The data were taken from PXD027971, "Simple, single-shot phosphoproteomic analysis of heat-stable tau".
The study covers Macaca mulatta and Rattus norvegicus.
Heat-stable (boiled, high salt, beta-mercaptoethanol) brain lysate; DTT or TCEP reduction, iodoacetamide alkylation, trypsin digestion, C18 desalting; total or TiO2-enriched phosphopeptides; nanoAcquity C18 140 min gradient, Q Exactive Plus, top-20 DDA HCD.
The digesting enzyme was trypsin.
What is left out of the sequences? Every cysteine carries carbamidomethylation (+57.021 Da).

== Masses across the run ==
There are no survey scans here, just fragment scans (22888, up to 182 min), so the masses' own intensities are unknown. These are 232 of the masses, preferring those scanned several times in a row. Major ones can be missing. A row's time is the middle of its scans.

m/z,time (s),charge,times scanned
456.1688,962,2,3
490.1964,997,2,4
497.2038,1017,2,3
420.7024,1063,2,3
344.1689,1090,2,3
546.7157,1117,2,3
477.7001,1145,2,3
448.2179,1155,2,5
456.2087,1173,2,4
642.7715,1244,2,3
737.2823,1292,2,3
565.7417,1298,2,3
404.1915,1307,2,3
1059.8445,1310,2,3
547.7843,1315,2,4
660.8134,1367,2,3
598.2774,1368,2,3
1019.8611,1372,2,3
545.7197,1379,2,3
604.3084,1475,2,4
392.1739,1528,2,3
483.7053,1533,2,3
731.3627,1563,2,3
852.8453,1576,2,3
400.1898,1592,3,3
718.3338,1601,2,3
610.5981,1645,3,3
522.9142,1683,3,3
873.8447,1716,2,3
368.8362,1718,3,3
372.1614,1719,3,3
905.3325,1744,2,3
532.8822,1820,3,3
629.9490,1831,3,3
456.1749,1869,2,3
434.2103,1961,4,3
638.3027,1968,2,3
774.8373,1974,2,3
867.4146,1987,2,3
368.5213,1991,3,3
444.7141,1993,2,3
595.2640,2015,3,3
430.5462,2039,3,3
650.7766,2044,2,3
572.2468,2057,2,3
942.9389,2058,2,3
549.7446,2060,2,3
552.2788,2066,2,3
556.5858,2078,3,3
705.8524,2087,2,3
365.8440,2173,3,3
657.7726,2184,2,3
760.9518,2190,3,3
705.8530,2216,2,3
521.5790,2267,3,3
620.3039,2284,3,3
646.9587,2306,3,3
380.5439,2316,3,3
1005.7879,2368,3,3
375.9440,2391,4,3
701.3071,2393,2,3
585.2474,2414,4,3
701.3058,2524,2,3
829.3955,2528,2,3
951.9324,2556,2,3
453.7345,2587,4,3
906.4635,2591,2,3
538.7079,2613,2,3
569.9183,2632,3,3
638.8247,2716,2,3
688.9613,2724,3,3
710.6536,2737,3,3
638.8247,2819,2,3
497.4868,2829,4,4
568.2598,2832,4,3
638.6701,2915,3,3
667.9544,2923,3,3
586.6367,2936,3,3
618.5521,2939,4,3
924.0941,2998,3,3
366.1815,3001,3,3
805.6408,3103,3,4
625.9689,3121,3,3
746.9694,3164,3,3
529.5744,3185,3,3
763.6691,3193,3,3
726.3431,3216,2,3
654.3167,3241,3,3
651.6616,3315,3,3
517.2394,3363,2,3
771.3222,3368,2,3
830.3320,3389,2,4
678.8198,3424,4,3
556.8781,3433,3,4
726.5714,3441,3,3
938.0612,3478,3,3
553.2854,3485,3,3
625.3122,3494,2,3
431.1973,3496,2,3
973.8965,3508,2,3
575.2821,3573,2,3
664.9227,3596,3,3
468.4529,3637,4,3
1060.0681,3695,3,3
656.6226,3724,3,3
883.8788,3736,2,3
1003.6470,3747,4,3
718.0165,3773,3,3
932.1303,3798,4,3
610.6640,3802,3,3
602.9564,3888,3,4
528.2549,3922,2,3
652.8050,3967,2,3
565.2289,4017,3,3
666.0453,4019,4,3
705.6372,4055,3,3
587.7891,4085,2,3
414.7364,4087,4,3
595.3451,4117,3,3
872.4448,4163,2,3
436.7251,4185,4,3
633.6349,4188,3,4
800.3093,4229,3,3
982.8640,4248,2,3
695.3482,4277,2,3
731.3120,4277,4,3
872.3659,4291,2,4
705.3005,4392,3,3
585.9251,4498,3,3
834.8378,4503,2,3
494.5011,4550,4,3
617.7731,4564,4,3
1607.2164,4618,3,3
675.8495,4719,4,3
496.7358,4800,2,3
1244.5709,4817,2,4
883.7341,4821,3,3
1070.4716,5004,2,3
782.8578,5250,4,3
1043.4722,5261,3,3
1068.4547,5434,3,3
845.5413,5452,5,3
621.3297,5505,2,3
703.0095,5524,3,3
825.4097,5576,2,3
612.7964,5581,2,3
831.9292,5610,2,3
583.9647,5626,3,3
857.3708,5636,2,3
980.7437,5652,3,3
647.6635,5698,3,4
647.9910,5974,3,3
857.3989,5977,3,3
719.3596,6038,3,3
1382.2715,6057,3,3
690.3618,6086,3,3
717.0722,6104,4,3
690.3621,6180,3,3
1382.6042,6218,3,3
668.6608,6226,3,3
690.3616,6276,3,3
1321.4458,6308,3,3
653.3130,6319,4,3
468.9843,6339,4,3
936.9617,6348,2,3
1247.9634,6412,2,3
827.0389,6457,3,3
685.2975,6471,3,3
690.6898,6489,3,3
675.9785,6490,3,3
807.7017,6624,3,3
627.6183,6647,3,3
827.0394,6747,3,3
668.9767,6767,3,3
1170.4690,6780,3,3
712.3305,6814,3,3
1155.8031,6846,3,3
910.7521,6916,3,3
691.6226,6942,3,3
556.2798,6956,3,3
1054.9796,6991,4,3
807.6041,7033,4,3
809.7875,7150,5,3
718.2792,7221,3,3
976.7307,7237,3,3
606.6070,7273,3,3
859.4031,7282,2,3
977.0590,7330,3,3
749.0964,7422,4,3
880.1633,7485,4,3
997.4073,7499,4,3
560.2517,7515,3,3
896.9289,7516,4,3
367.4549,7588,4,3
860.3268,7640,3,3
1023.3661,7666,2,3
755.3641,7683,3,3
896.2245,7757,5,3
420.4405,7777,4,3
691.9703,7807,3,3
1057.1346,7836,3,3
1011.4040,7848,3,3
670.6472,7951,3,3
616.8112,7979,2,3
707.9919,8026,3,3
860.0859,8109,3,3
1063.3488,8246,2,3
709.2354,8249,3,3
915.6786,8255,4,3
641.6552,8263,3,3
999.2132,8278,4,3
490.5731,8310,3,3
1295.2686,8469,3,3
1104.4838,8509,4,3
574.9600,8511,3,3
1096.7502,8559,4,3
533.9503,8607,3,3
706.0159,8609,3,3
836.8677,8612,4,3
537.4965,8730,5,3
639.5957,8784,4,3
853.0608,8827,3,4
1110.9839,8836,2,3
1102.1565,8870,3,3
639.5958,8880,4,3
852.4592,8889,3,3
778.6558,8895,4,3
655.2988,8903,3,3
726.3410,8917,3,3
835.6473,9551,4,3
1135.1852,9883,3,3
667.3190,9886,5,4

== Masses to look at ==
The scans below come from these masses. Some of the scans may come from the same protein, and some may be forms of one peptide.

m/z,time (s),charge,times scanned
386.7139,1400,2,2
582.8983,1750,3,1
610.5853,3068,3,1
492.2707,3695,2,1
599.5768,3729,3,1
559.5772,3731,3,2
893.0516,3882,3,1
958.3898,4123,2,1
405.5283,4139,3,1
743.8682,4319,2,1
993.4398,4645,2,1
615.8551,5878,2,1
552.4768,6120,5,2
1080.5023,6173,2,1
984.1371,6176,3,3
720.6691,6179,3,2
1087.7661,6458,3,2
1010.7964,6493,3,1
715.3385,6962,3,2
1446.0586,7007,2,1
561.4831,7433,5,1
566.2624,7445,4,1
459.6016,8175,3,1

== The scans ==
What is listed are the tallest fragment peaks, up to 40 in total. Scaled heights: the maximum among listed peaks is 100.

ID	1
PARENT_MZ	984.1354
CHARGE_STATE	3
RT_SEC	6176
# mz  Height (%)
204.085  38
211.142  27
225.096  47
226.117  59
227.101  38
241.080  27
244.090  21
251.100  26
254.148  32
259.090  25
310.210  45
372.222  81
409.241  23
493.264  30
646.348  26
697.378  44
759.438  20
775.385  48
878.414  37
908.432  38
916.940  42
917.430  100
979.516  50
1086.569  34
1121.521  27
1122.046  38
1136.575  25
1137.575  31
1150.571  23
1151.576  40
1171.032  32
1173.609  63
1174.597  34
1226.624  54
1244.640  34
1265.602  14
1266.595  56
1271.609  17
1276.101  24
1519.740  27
Assignment: MAPTPIPTRS[+79.9663]PSDSSTASTPITEQIER, probability 0.40 / MAPTPIPTRSPS[+79.9663]DSSTASTPITEQIER, probability 0.05
Peak labels under the best match:
409.241,int(PTPI)
493.264,y8^2
775.385,y6
1086.569,y9
1121.521,y21-H3PO4^2
1173.609,y10
1226.624,y11-H2O
1244.640,y11
1266.595,y23-H2O^2
1519.740,y14

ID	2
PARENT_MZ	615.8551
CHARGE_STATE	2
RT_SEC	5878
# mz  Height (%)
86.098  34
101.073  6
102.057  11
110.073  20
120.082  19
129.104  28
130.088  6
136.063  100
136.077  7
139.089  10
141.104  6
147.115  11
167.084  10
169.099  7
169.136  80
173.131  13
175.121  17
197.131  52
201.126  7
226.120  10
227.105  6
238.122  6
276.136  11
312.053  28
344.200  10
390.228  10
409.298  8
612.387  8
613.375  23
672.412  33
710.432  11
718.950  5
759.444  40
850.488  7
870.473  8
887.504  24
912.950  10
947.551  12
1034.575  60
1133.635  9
Assignment: VMLGASRDLLR, probability 0.70 / PVFPYLNPRK, probability 0.10
Peak labels under the best match:
86.098,imm. L/I
175.121,y1
344.200,b3
672.412,y5
759.444,y6
870.473,y8-NH3
887.504,y8

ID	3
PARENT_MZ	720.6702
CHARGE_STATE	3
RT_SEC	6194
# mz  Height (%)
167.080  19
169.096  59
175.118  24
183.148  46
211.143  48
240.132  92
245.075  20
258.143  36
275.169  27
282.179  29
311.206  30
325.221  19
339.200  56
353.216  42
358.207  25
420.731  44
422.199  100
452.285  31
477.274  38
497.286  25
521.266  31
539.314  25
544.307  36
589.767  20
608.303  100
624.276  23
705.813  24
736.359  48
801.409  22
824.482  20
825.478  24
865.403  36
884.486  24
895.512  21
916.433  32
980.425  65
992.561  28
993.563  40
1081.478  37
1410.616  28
Assignment: LPAAVSLYS[+79.9663]PTDEQSVM[+15.9949]QK, probability 0.99
Peak labels:
169.096,int(PA)
183.148,a2
211.143,b2
240.132,int(PAA)
245.075,int(DE)
258.143,y2-NH3
275.169,y2
282.179,b3
325.221,a4
339.200,int(PAAV)
353.216,b4
358.207,y3-CH4SO
422.199,y3
452.285,b5
521.266,y4
539.314,b6
544.307,y5-CH4SO
589.767,y10^2
608.303,y5
624.276,y11-H3PO4^2
705.813,y12-H3PO4^2
736.359,y6
801.409,y7-CH4SO
865.403,y7
884.486,b9-H3PO4
916.433,y8-CH4SO
980.425,y8
1081.478,y9
1410.616,y12-H3PO4

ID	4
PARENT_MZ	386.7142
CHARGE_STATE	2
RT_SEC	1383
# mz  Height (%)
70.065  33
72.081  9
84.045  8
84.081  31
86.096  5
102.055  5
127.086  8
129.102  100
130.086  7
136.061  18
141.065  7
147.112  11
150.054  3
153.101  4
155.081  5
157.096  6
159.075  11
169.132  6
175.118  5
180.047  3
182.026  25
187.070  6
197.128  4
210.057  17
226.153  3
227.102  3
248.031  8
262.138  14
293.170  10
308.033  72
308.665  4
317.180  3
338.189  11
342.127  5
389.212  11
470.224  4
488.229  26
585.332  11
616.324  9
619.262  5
Assignment: no peptide assigned

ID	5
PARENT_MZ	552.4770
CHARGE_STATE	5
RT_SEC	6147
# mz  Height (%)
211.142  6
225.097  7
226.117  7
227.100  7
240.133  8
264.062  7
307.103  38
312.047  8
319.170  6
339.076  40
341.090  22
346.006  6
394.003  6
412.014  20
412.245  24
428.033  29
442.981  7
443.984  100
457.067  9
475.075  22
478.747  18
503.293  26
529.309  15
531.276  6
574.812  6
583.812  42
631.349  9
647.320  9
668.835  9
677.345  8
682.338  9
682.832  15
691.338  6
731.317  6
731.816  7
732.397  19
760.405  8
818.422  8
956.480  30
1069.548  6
Assignment: EKDRQS[+79.9663]PLHGNHIPISHTQAIGSR, probability 0.90
Peak labels:
240.133,b2-H2O
319.170,y3
478.747,y9^2
503.293,y5
574.812,y11-H2O^2
583.812,y11^2
631.349,y6
691.338,b12-H3PO4^2
731.317,b12-H2O^2
731.816,b12-NH3^2
732.397,y7
956.480,y9

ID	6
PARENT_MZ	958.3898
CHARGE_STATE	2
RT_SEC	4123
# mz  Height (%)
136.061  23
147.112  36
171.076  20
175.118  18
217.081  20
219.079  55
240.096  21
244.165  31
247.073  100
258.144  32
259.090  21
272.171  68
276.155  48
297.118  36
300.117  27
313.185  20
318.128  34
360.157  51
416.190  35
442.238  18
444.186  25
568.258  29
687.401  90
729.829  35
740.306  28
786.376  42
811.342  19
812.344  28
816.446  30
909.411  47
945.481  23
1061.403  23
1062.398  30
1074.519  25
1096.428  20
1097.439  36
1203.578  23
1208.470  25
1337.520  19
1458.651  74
Assignment: DMLAS[+79.9663]DEEEEPSKVEK, probability 0.90
Peak labels:
147.112,y1
219.079,a2
247.073,b2
258.144,y2-H2O
259.090,int(EE)
276.155,y2
313.185,int(PSK)
360.157,b3
687.401,y6
729.829,y13-H3PO4^2
786.376,y14-H3PO4^2
816.446,y7
909.411,precursor-H3PO4^2
945.481,y8
1074.519,y9
1203.578,y10
1458.651,y13-H3PO4

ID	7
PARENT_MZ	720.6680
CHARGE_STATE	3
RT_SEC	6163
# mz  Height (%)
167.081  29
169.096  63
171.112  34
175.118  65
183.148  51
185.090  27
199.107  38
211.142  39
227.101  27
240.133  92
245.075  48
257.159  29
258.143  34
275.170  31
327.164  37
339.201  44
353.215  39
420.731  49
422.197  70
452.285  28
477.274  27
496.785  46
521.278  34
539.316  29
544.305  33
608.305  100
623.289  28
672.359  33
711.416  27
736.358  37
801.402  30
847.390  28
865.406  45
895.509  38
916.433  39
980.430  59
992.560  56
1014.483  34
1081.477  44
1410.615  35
The same precursor as scan 3. The peaks in common include that scan's b6, y2, y4, y5, y6, y7, y8 and y9.
Assignment: LPAAVSLYS[+79.9663]PTDEQSVM[+15.9949]QK, probability 0.98
Peak labels:
183.148,a2
211.142,b2
240.133,int(PAA)
257.159,y2-H2O
258.143,y2-NH3
275.170,y2
339.201,int(PAAV)
353.215,b4
452.285,b5
521.278,y4
539.316,b6
544.305,y5-CH4SO
608.305,y5
672.359,y6-CH4SO
736.358,y6
801.402,y7-CH4SO
847.390,y7-H2O
865.406,y7
916.433,y8-CH4SO
980.430,y8
1081.477,y9
1410.615,y12-H3PO4

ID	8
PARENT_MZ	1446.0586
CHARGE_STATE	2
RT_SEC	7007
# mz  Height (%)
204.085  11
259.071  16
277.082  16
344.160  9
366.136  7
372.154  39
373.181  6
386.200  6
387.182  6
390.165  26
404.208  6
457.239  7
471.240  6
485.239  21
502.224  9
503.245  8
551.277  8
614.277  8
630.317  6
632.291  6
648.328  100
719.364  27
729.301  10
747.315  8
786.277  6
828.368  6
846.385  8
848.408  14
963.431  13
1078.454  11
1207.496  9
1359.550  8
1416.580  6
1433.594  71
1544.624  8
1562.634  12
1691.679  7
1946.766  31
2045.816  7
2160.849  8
Assignment: not identified

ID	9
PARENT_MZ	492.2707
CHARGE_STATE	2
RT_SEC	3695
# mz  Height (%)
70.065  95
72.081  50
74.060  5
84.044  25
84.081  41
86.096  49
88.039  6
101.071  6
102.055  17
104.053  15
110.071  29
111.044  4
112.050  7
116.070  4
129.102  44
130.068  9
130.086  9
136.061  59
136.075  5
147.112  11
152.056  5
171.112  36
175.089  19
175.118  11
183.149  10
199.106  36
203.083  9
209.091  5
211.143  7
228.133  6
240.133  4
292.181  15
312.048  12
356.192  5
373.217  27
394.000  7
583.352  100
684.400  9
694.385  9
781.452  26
Assignment: MAPTPIPTR, probability 0.99
Peak labels:
70.065,imm. P
74.060,imm. T
86.096,imm. L/I
104.053,imm. M
171.112,int(PT-CO)
175.089,a2
175.118,y1
183.149,int(PI-CO)
199.106,int(PT)
203.083,b2
211.143,int(PI)
292.181,y5^2
356.192,y3-NH3
373.217,y3
583.352,y5
684.400,y6
781.452,y7

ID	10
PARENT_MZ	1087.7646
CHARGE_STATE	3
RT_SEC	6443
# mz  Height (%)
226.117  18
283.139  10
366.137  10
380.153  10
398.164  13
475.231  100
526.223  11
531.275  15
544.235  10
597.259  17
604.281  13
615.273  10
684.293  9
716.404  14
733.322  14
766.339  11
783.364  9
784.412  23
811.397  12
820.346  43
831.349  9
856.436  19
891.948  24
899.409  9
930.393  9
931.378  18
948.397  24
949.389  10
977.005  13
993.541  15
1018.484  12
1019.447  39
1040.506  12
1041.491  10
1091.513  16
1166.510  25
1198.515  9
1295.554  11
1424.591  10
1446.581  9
Assignment: EGTQQASEGYFSQS[+79.9663]QEEEFAQSEEPCAK, probability 0.30 / EGTQQASEGYFS[+79.9663]QSQEEEFAQSEEPCAK, probability 0.25 / EGTQQASEGY[+79.9663]FSQSQEEEFAQSEEPCAK, probability 0.20 / EGTQQAS[+79.9663]EGYFSQSQEEEFAQSEEPCAK, probability 0.10
Peak labels under the best match:
398.164,b4-H2O
475.231,y4
526.223,b5-H2O
544.235,b5
597.259,b6-H2O
604.281,y5
615.273,b6
684.293,b7-H2O
733.322,y6
820.346,y7
831.349,b8
930.393,y8-H2O
931.378,y8-NH3
948.397,y8
1019.447,y9
1166.510,y10
1198.515,b11
1295.554,y11
1424.591,y12

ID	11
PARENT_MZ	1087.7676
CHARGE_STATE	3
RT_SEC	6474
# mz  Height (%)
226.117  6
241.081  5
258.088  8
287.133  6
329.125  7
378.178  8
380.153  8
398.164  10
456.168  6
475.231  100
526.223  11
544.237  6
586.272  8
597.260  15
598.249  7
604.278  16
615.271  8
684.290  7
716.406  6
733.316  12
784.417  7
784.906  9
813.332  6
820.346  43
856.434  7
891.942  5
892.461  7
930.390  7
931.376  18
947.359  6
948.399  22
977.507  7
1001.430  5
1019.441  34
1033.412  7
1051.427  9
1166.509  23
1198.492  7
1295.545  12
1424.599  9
Assignment: EGTQQASEGYFSQS[+79.9663]QEEEFAQSEEPCAK, probability 0.60 / EGTQQASEGYFS[+79.9663]QSQEEEFAQSEEPCAK, probability 0.35
Peak labels under the best match:
258.088,int(PC)
287.133,int(GTQ)
329.125,int(PCA)
378.178,y3
398.164,b4-H2O
475.231,y4
526.223,b5-H2O
544.237,b5
597.260,b6-H2O
598.249,b6-NH3
604.278,y5
615.271,b6
684.290,b7-H2O
733.316,y6
813.332,b8-H2O
820.346,y7
930.390,y8-H2O
931.376,y8-NH3
948.399,y8
1001.430,y9-H2O
1019.441,y9
1033.412,b10-H2O
1051.427,b10
1166.509,y10
1198.492,b11
1295.545,y11
1424.599,y12

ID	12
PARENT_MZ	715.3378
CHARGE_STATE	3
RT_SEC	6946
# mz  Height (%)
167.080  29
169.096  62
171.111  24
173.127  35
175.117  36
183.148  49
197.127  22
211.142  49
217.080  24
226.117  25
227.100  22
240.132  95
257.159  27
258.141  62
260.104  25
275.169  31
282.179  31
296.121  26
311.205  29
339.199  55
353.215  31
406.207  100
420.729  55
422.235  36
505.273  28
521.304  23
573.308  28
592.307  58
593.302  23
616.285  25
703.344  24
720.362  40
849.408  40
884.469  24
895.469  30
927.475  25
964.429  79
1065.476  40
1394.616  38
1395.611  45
Against scan 7, the neutral mass is about 15.99 Da lighter. Shared peaks include that scan's b2, b4 and y2. Shifted by that mass: that scan's y5 to 592.307, y6 to 720.362, y7 to 849.408, y8 to 964.429, y9 to 1065.476.
Assignment: LPAAVSLYS[+79.9663]PTDEQSVMQK, probability 0.95
Peak labels:
169.096,int(PA)
171.111,int(AV)
183.148,a2
211.142,b2
217.080,int(TD)
240.132,int(PAA)
257.159,y2-H2O
258.141,y2-NH3
260.104,int(MQ)
275.169,y2
282.179,b3
339.199,int(PAAV)
353.215,b4
406.207,y3
505.273,y4
521.304,b6-H2O
592.307,y5
616.285,y11-H3PO4^2
703.344,y6-NH3
720.362,y6
849.408,y7
884.469,b9-H3PO4
964.429,y8
1065.476,y9
1394.616,y12-H3PO4
1395.611,y12-H3PO4 iso1

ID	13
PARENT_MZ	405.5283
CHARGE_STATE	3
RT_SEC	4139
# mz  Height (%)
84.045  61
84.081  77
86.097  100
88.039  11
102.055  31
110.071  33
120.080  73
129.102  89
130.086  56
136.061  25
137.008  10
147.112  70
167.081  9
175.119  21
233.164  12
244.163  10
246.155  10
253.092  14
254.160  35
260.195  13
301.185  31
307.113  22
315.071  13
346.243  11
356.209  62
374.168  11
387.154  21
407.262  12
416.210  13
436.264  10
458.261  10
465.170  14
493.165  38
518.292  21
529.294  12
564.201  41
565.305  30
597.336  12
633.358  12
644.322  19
Assignment: EEDHAPEFIK, probability 0.90
Peak labels:
84.045,imm. E-H2O
84.081,imm. K-NH3
86.097,imm. L/I
88.039,imm. D
102.055,a1
110.071,imm. H
120.080,imm. F
129.102,y1-H2O
130.086,y1-NH3
147.112,y1
253.092,int(DH)
260.195,y2
407.262,y3
493.165,b4-H2O
518.292,y4-H2O
564.201,b5-H2O
633.358,y5

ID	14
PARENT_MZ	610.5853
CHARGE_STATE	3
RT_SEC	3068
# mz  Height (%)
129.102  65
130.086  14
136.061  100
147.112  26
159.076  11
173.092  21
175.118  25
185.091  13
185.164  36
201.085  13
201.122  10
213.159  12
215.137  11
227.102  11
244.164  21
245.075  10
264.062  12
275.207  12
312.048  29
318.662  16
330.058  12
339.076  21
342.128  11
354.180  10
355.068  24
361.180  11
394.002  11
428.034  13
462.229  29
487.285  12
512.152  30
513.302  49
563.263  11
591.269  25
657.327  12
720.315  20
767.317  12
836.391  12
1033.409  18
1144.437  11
Assignment: IVDSGVQT[+79.9663]DDEETADR, probability 0.85
Peak labels:
175.118,y1
185.164,a2
213.159,b2
361.180,y3
462.229,y4
591.269,y5
720.315,y6
1033.409,y9-H3PO4

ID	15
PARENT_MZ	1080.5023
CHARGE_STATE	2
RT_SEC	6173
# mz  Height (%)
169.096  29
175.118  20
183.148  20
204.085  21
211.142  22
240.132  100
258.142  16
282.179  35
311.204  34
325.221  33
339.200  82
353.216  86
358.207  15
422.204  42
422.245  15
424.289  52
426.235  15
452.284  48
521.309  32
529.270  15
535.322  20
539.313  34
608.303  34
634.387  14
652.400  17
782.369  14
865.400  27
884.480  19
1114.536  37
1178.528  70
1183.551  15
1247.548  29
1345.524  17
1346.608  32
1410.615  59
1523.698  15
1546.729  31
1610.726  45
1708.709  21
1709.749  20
The same neutral mass as scan 3, in a different charge state and at about the same time. Shared peaks include that scan's b2, b3, b4, b5, b6, y3, y5 and y7.
Assignment: LPAAVSLYS[+79.9663]PTDEQSVM[+15.9949]QK, probability 0.99
Peak labels:
169.096,int(PA)
183.148,a2
211.142,b2
240.132,int(PAA)
258.142,y2-NH3
282.179,b3
325.221,a4
339.200,int(PAAV)
353.216,b4
358.207,y3-CH4SO
422.204,y3
424.289,a5
426.235,int(PAAVS)
452.284,b5
521.309,b6-H2O
539.313,b6
608.303,y5
634.387,b7-H2O
652.400,b7
865.400,y7
884.480,b9-H3PO4
1114.536,y10-CH4SO
1178.528,y10
1247.548,y11-H3PO4
1345.524,y11
1410.615,y12-H3PO4
1523.698,y13-H3PO4
1610.726,y14-H3PO4
1708.709,y14

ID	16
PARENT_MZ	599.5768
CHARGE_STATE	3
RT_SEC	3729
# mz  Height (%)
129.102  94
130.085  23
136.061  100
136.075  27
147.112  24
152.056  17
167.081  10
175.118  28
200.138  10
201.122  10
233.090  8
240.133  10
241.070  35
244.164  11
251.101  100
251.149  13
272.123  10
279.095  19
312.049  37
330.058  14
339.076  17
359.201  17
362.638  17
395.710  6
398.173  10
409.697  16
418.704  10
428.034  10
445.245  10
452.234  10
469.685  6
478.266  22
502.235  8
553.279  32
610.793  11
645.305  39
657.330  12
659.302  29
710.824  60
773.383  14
Assignment: DYMS[+79.9663]DSEVSSTRPSR, probability 0.99
Peak labels:
136.075,imm. Y
175.118,y1
251.101,a2
279.095,b2
359.201,y3
395.710,y7^2
445.245,y8^2
553.279,y10^2
610.793,y11^2
645.305,y12-H3PO4^2
710.824,y13-H3PO4^2
773.383,y7-NH3

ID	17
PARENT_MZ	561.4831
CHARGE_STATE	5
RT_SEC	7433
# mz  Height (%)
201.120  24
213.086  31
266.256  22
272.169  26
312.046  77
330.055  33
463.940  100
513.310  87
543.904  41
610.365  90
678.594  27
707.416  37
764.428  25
Assignment: not identified

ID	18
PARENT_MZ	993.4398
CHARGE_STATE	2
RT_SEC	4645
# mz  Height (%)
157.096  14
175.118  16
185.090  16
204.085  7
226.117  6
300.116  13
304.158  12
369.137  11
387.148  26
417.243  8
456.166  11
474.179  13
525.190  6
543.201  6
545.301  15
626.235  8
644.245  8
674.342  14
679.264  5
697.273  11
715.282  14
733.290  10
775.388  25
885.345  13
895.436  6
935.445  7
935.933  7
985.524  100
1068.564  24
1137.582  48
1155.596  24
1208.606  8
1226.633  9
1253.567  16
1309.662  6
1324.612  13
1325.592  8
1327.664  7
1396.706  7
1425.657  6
Assignment: SPSDSSTAST[+79.9663]PITEQIER, probability 0.95
Peak labels:
157.096,a2
175.118,y1
185.090,b2
300.116,int(PSD)
304.158,y2
369.137,b4-H2O
387.148,b4
417.243,y3
456.166,b5-H2O
474.179,b5
543.201,b6-H2O
545.301,y4
644.245,b7-H2O
674.342,y5
715.282,b8-H2O
733.290,b8
775.388,y6
985.524,y8
1068.564,y9-H3PO4
1155.596,y10-H3PO4
1226.633,y11-H3PO4
1253.567,y10
1324.612,y11
1327.664,y12-H3PO4
1425.657,y12

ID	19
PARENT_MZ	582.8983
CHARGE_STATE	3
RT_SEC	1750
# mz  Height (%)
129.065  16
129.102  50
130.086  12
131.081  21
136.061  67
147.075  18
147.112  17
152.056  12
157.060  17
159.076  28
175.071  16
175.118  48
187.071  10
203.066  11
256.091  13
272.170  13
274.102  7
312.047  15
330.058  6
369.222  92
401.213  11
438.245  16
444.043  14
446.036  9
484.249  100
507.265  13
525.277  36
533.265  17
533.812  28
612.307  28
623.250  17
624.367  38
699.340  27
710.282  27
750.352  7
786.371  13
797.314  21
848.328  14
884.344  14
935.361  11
Assignment: ASDSGPSSSSSSSSS[+79.9663]PPR, probability 0.98
Peak labels:
131.081,a2
147.075,int(SS-CO)
157.060,int(SS-H2O)
159.076,b2
175.071,int(SS)
175.118,y1
203.066,int(SD)
256.091,b3-H2O
272.170,y2
274.102,b3
369.222,y3
438.245,y4-H3PO4
525.277,y5-H3PO4
612.307,y6-H3PO4
623.250,y5
699.340,y7-H3PO4
710.282,y6
786.371,y8-H3PO4
797.314,y7
884.344,y8

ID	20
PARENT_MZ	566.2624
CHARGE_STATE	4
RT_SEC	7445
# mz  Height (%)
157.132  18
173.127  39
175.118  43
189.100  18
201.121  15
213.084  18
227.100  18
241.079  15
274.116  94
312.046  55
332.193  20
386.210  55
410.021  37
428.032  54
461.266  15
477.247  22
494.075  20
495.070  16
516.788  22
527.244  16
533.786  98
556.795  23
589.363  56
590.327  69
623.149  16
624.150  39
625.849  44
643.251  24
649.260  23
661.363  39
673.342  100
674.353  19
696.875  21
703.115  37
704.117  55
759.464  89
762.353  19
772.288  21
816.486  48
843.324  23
Assignment: S[+79.9663]ESEVEEAAAIIAQRPDNPR, probability 0.70 / SES[+79.9663]EVEEAAAIIAQRPDNPR, probability 0.20
Peak labels under the best match:
175.118,y1
386.210,y3
477.247,y8^2
533.786,y9^2
590.327,y10^2
625.849,y11^2
643.251,b6-H3PO4
661.363,y12^2
696.875,y13^2
772.288,b7-H3PO4
843.324,b8-H3PO4

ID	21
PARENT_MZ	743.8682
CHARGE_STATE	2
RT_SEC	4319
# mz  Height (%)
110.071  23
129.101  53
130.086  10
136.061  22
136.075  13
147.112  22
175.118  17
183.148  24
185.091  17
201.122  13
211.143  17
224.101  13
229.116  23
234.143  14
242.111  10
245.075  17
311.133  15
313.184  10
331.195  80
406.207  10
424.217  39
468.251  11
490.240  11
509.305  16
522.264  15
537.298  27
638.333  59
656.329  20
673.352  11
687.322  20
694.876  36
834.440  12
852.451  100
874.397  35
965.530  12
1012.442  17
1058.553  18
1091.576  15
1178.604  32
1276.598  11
Assignment: LPSGS[+79.9663]LPVSTHPSK, probability 0.95
Peak labels:
110.071,imm. H
129.101,y1-H2O
130.086,y1-NH3
147.112,y1
183.148,a2
185.091,int(PS)
211.143,b2
224.101,int(PSG-H2O)
234.143,y2
242.111,int(PSG)
313.184,y3-H2O
331.195,y3
424.217,b5-H3PO4
468.251,y4
522.264,int(PVSTH)
537.298,b6-H3PO4
656.329,y6
687.322,y13^2
694.876,precursor-H3PO4^2
834.440,y8-H2O
852.451,y8
965.530,y9
1058.553,b11-H3PO4
1091.576,y11-H3PO4
1178.604,y12-H3PO4

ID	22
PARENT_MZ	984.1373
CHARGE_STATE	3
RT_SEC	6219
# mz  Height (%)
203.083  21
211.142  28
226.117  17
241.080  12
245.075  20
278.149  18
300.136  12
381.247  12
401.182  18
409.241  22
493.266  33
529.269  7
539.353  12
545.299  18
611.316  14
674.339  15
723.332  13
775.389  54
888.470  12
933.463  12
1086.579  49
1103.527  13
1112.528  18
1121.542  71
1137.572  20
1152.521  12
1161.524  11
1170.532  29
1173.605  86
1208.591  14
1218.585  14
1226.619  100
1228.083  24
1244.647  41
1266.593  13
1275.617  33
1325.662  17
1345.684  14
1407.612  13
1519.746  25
Compared with scan 18, this peptide measures about 964.53 Da heavier. Recurring here: that scan's y4, y5 and y6.
Assignment: MAPTPIPTRS[+79.9663]PSDSSTASTPITEQIER, probability 0.70 / MAPTPIPTRSPS[+79.9663]DSSTASTPITEQIER, probability 0.15 / MAPTPIPT[+79.9663]RSPSDSSTASTPITEQIER, probability 0.05
Peak labels under the best match:
203.083,b2
211.142,int(PI)
300.136,b3
401.182,b4
409.241,int(PTPI)
493.266,y8^2
545.299,y4
611.316,b6
674.339,y5
775.389,y6
888.470,y7
1086.579,y9
1121.542,y21-H3PO4^2
1161.524,y21-H2O^2
1170.532,y21^2
1173.605,y10
1218.585,b24-H3PO4^2
1226.619,y11-H2O
1244.647,y11
1266.593,y23-H2O^2
1275.617,y23^2
1325.662,y25-H3PO4^2
1345.684,y12
1519.746,y14

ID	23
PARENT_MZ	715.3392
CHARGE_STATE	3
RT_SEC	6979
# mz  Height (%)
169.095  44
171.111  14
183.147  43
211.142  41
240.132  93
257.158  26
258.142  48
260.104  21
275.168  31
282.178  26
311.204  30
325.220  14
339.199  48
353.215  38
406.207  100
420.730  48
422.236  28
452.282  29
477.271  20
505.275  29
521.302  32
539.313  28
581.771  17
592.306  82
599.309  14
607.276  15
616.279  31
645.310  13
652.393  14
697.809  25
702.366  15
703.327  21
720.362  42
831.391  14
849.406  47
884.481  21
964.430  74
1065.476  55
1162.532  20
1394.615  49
Same precursor as scan 12. Recurring here: scan 12's y2, y3, y4, y5, y6, y7, y8 and y9.
Assignment: LPAAVSLYS[+79.9663]PTDEQSVMQK, probability 0.99
Peak labels:
169.095,int(PA)
171.111,int(AV)
183.147,a2
211.142,b2
240.132,int(PAA)
257.158,y2-H2O
258.142,y2-NH3
260.104,int(MQ)
275.168,y2
282.178,b3
325.220,a4
339.199,int(PAAV)
353.215,b4
406.207,y3
452.282,b5
505.275,y4
521.302,b6-H2O
539.313,b6
581.771,y10^2
592.306,y5
616.279,y11-H3PO4^2
652.393,b7
697.809,y12-H3PO4^2
720.362,y6
831.391,y7-H2O
849.406,y7
884.481,b9-H3PO4
964.430,y8
1065.476,y9
1162.532,y10
1394.615,y12-H3PO4

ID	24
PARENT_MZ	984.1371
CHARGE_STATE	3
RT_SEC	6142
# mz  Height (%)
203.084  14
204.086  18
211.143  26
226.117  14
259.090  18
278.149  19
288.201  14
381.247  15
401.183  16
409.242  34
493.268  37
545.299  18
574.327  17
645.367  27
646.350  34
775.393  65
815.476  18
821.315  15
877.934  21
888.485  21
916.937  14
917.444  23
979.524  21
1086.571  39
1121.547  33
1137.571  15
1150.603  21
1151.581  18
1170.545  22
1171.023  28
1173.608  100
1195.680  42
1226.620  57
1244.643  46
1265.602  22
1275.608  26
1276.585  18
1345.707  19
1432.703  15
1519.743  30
Assignment: MAPTPIPTRS[+79.9663]PSDSSTASTPITEQIER, probability 0.70 / MAPTPIPTRSPS[+79.9663]DSSTASTPITEQIER, probability 0.15 / MAPTPIPT[+79.9663]RSPSDSSTASTPITEQIER, probability 0.05 / MAPTPIPTRSPSDS[+79.9663]STASTPITEQIER, probability 0.05
Peak labels under the best match:
203.084,b2
211.143,int(PI)
401.183,b4
409.242,int(PTPI)
493.268,y8^2
545.299,y4
775.393,y6
888.485,y7
1086.571,y9
1121.547,y21-H3PO4^2
1170.545,y21^2
1173.608,y10
1226.620,y11-H2O
1244.643,y11
1275.608,y23^2
1345.707,y12
1432.703,y13
1519.743,y14

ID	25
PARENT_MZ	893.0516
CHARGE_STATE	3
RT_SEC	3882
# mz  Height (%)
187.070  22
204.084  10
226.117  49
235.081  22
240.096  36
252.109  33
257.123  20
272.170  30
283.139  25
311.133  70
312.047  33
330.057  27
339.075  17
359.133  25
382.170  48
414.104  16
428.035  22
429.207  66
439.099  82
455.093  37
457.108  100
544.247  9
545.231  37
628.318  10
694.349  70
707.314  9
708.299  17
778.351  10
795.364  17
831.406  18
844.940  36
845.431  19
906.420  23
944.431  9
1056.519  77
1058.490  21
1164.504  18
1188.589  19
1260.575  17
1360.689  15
Assignment: QQAAYYAQTS[+79.9663]PQGM[+15.9949]PQHPPAPQGQ, probability 0.80 / QQAAYYAQT[+79.9663]SPQGM[+15.9949]PQHPPAPQGQ, probability 0.05
Peak labels under the best match:
187.070,y2-NH3
226.117,int(PQ)
240.096,b2-NH3
257.123,b2
283.139,int(PQG)
311.133,b3-NH3
382.170,b4-NH3
429.207,y4
544.247,b5-H2O
545.231,b5-NH3
628.318,int(PQHPPA)
694.349,y7
707.314,b6-H2O
708.299,b6-NH3
778.351,b7-H2O
831.406,y8
1056.519,y10
1260.575,y12

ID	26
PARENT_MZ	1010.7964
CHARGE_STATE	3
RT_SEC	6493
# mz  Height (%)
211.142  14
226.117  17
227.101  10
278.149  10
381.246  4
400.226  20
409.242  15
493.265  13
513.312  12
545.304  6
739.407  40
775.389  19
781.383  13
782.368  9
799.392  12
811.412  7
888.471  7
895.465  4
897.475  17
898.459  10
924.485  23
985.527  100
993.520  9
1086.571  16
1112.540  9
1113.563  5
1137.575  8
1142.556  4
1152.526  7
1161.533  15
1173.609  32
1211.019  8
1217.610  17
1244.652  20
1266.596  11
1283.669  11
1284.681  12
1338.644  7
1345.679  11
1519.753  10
Assignment: MAPTPIPTRS[+79.9663]PS[+79.9663]DSSTASTPITEQIER, probability 0.40 / MAPTPIPT[+79.9663]RS[+79.9663]PSDSSTASTPITEQIER, probability 0.25 / MAPTPIPTRS[+79.9663]PSDS[+79.9663]STASTPITEQIER, probability 0.05 / MAPTPIPT[+79.9663]RSPS[+79.9663]DSSTASTPITEQIER, probability 0.05
Peak labels under the best match:
211.142,int(PI)
409.242,int(PTPI)
493.265,y8^2
545.304,y4
775.389,y6
888.471,y7
985.527,y8
1086.571,y9
1161.533,y21-H3PO4^2
1173.609,y10
1244.652,y11
1266.596,y23-H3PO4^2
1345.679,y12
1519.753,y14

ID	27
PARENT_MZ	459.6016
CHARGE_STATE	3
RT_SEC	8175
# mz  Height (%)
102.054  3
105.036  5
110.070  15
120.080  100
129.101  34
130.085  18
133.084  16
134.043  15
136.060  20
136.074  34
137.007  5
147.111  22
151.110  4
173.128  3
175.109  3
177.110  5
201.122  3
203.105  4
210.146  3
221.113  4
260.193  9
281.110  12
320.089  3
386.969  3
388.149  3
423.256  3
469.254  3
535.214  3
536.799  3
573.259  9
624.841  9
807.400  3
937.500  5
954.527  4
Assignment: KGERADLIAYLK, probability 0.90
Peak labels:
102.054,imm. E
129.101,y1-H2O
130.085,y1-NH3
136.074,imm. Y
147.111,y1
260.193,y2
423.256,y3
469.254,b9-NH3^2
624.841,y11^2
937.500,b9-NH3
954.527,b9

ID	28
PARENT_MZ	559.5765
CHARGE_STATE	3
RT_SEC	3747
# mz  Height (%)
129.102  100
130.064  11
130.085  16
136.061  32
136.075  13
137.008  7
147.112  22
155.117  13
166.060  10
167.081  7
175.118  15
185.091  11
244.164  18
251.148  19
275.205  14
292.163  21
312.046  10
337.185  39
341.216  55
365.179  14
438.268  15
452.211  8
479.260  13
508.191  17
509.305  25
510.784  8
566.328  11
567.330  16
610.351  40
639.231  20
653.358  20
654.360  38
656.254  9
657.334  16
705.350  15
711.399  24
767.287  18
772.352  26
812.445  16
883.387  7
Assignment: S[+79.9663]WHDMQTTTAYKK, probability 0.99
Peak labels:
129.102,y1-H2O
130.085,y1-NH3
136.075,imm. Y
147.112,y1
275.205,y2
438.268,y3
508.191,b4-H3PO4
509.305,y4
610.351,y5
639.231,b5-H3PO4
711.399,y6
767.287,b6-H3PO4
812.445,y7

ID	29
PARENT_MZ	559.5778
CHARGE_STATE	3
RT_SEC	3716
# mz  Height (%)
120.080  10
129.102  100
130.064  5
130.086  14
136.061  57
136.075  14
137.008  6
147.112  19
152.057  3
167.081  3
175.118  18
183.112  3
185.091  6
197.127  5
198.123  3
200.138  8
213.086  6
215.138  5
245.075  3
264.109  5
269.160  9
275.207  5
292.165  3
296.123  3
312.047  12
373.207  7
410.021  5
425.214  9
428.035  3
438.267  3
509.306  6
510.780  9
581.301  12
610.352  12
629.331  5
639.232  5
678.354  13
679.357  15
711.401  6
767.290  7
The same precursor as scan 28. The peaks in common include scan 28's y1, y2, y3, y4, y5 and y6.
Assignment: S[+79.9663]WHDMQTTTAYKK, probability 0.95
Peak labels:
129.102,y1-H2O
130.086,y1-NH3
136.075,imm. Y
147.112,y1
275.207,y2
438.267,y3
509.306,y4
610.352,y5
639.232,b5-H3PO4
711.401,y6
767.290,b6-H3PO4

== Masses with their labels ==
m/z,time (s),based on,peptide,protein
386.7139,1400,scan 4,not assigned,-
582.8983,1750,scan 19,ASDSGPSSSSSSSSS[+79.9663]PPR,Dbn1
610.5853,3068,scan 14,IVDSGVQT[+79.9663]DDEETADR,Pclo
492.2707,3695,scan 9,MAPTPIPTR,Dbn1
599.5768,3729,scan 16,DYMS[+79.9663]DSEVSSTRPSR,Pclo
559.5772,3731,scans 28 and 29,S[+79.9663]WHDMQTTTAYKK,TPD52L1
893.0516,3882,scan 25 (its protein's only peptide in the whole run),QQAAYYAQTS[+79.9663]PQGM[+15.9949]PQHPPAPQGQ (site uncertain),Fubp1 (rests on one peptide)
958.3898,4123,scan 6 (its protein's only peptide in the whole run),DMLAS[+79.9663]DEEEEPSKVEK,Nexn (rests on one peptide)
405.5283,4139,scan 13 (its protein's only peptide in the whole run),EEDHAPEFIK,FAM107A (rests on one peptide)
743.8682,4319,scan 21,LPSGS[+79.9663]LPVSTHPSK,Pclo
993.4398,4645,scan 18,SPSDSSTAST[+79.9663]PITEQIER,Dbn1
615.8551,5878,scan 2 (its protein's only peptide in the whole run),VMLGASRDLLR (uncertain),"Chst1, if the peptide is right (rests on one peptide)"
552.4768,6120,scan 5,EKDRQS[+79.9663]PLHGNHIPISHTQAIGSR,Glcci1
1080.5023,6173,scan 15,LPAAVSLYS[+79.9663]PTDEQSVM[+15.9949]QK,Pclo
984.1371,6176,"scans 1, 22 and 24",MAPTPIPTRS[+79.9663]PSDSSTASTPITEQIER (site uncertain),Dbn1
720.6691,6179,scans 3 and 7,LPAAVSLYS[+79.9663]PTDEQSVM[+15.9949]QK,Pclo
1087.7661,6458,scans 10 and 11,EGTQQASEGYFSQS[+79.9663]QEEEFAQSEEPCAK (site uncertain),Dbn1
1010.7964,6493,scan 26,MAPTPIPTRS[+79.9663]PS[+79.9663]DSSTASTPITEQIER (only a guess),"Dbn1, if the peptide is right"
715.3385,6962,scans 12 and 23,LPAAVSLYS[+79.9663]PTDEQSVMQK,Pclo
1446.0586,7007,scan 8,not assigned,-
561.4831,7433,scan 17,not assigned,-
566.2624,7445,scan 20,S[+79.9663]ESEVEEAAAIIAQRPDNPR (site uncertain),Dbn1
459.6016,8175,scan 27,KGERADLIAYLK,Cycs

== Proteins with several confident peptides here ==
- Scans 3, 7, 12, 14, 15, 16, 21 and 23: 4 peptides of Protein piccolo (Pclo, Q9JKS6, Rattus norvegicus). These scans cover residues 1833-1851, 2322-2335, 3385-3400 and 3778-3792 of its 5085 residues.
- Scans 9, 10, 11, 18, 19, 20, 22 and 24: 6 peptides of Drebrin (Dbn1, Q07266, Rattus norvegicus). These scans cover residues 272-291, 328-345, 374-400 and 646-673 of its 707 residues. Scans 1 and 26 may belong here too.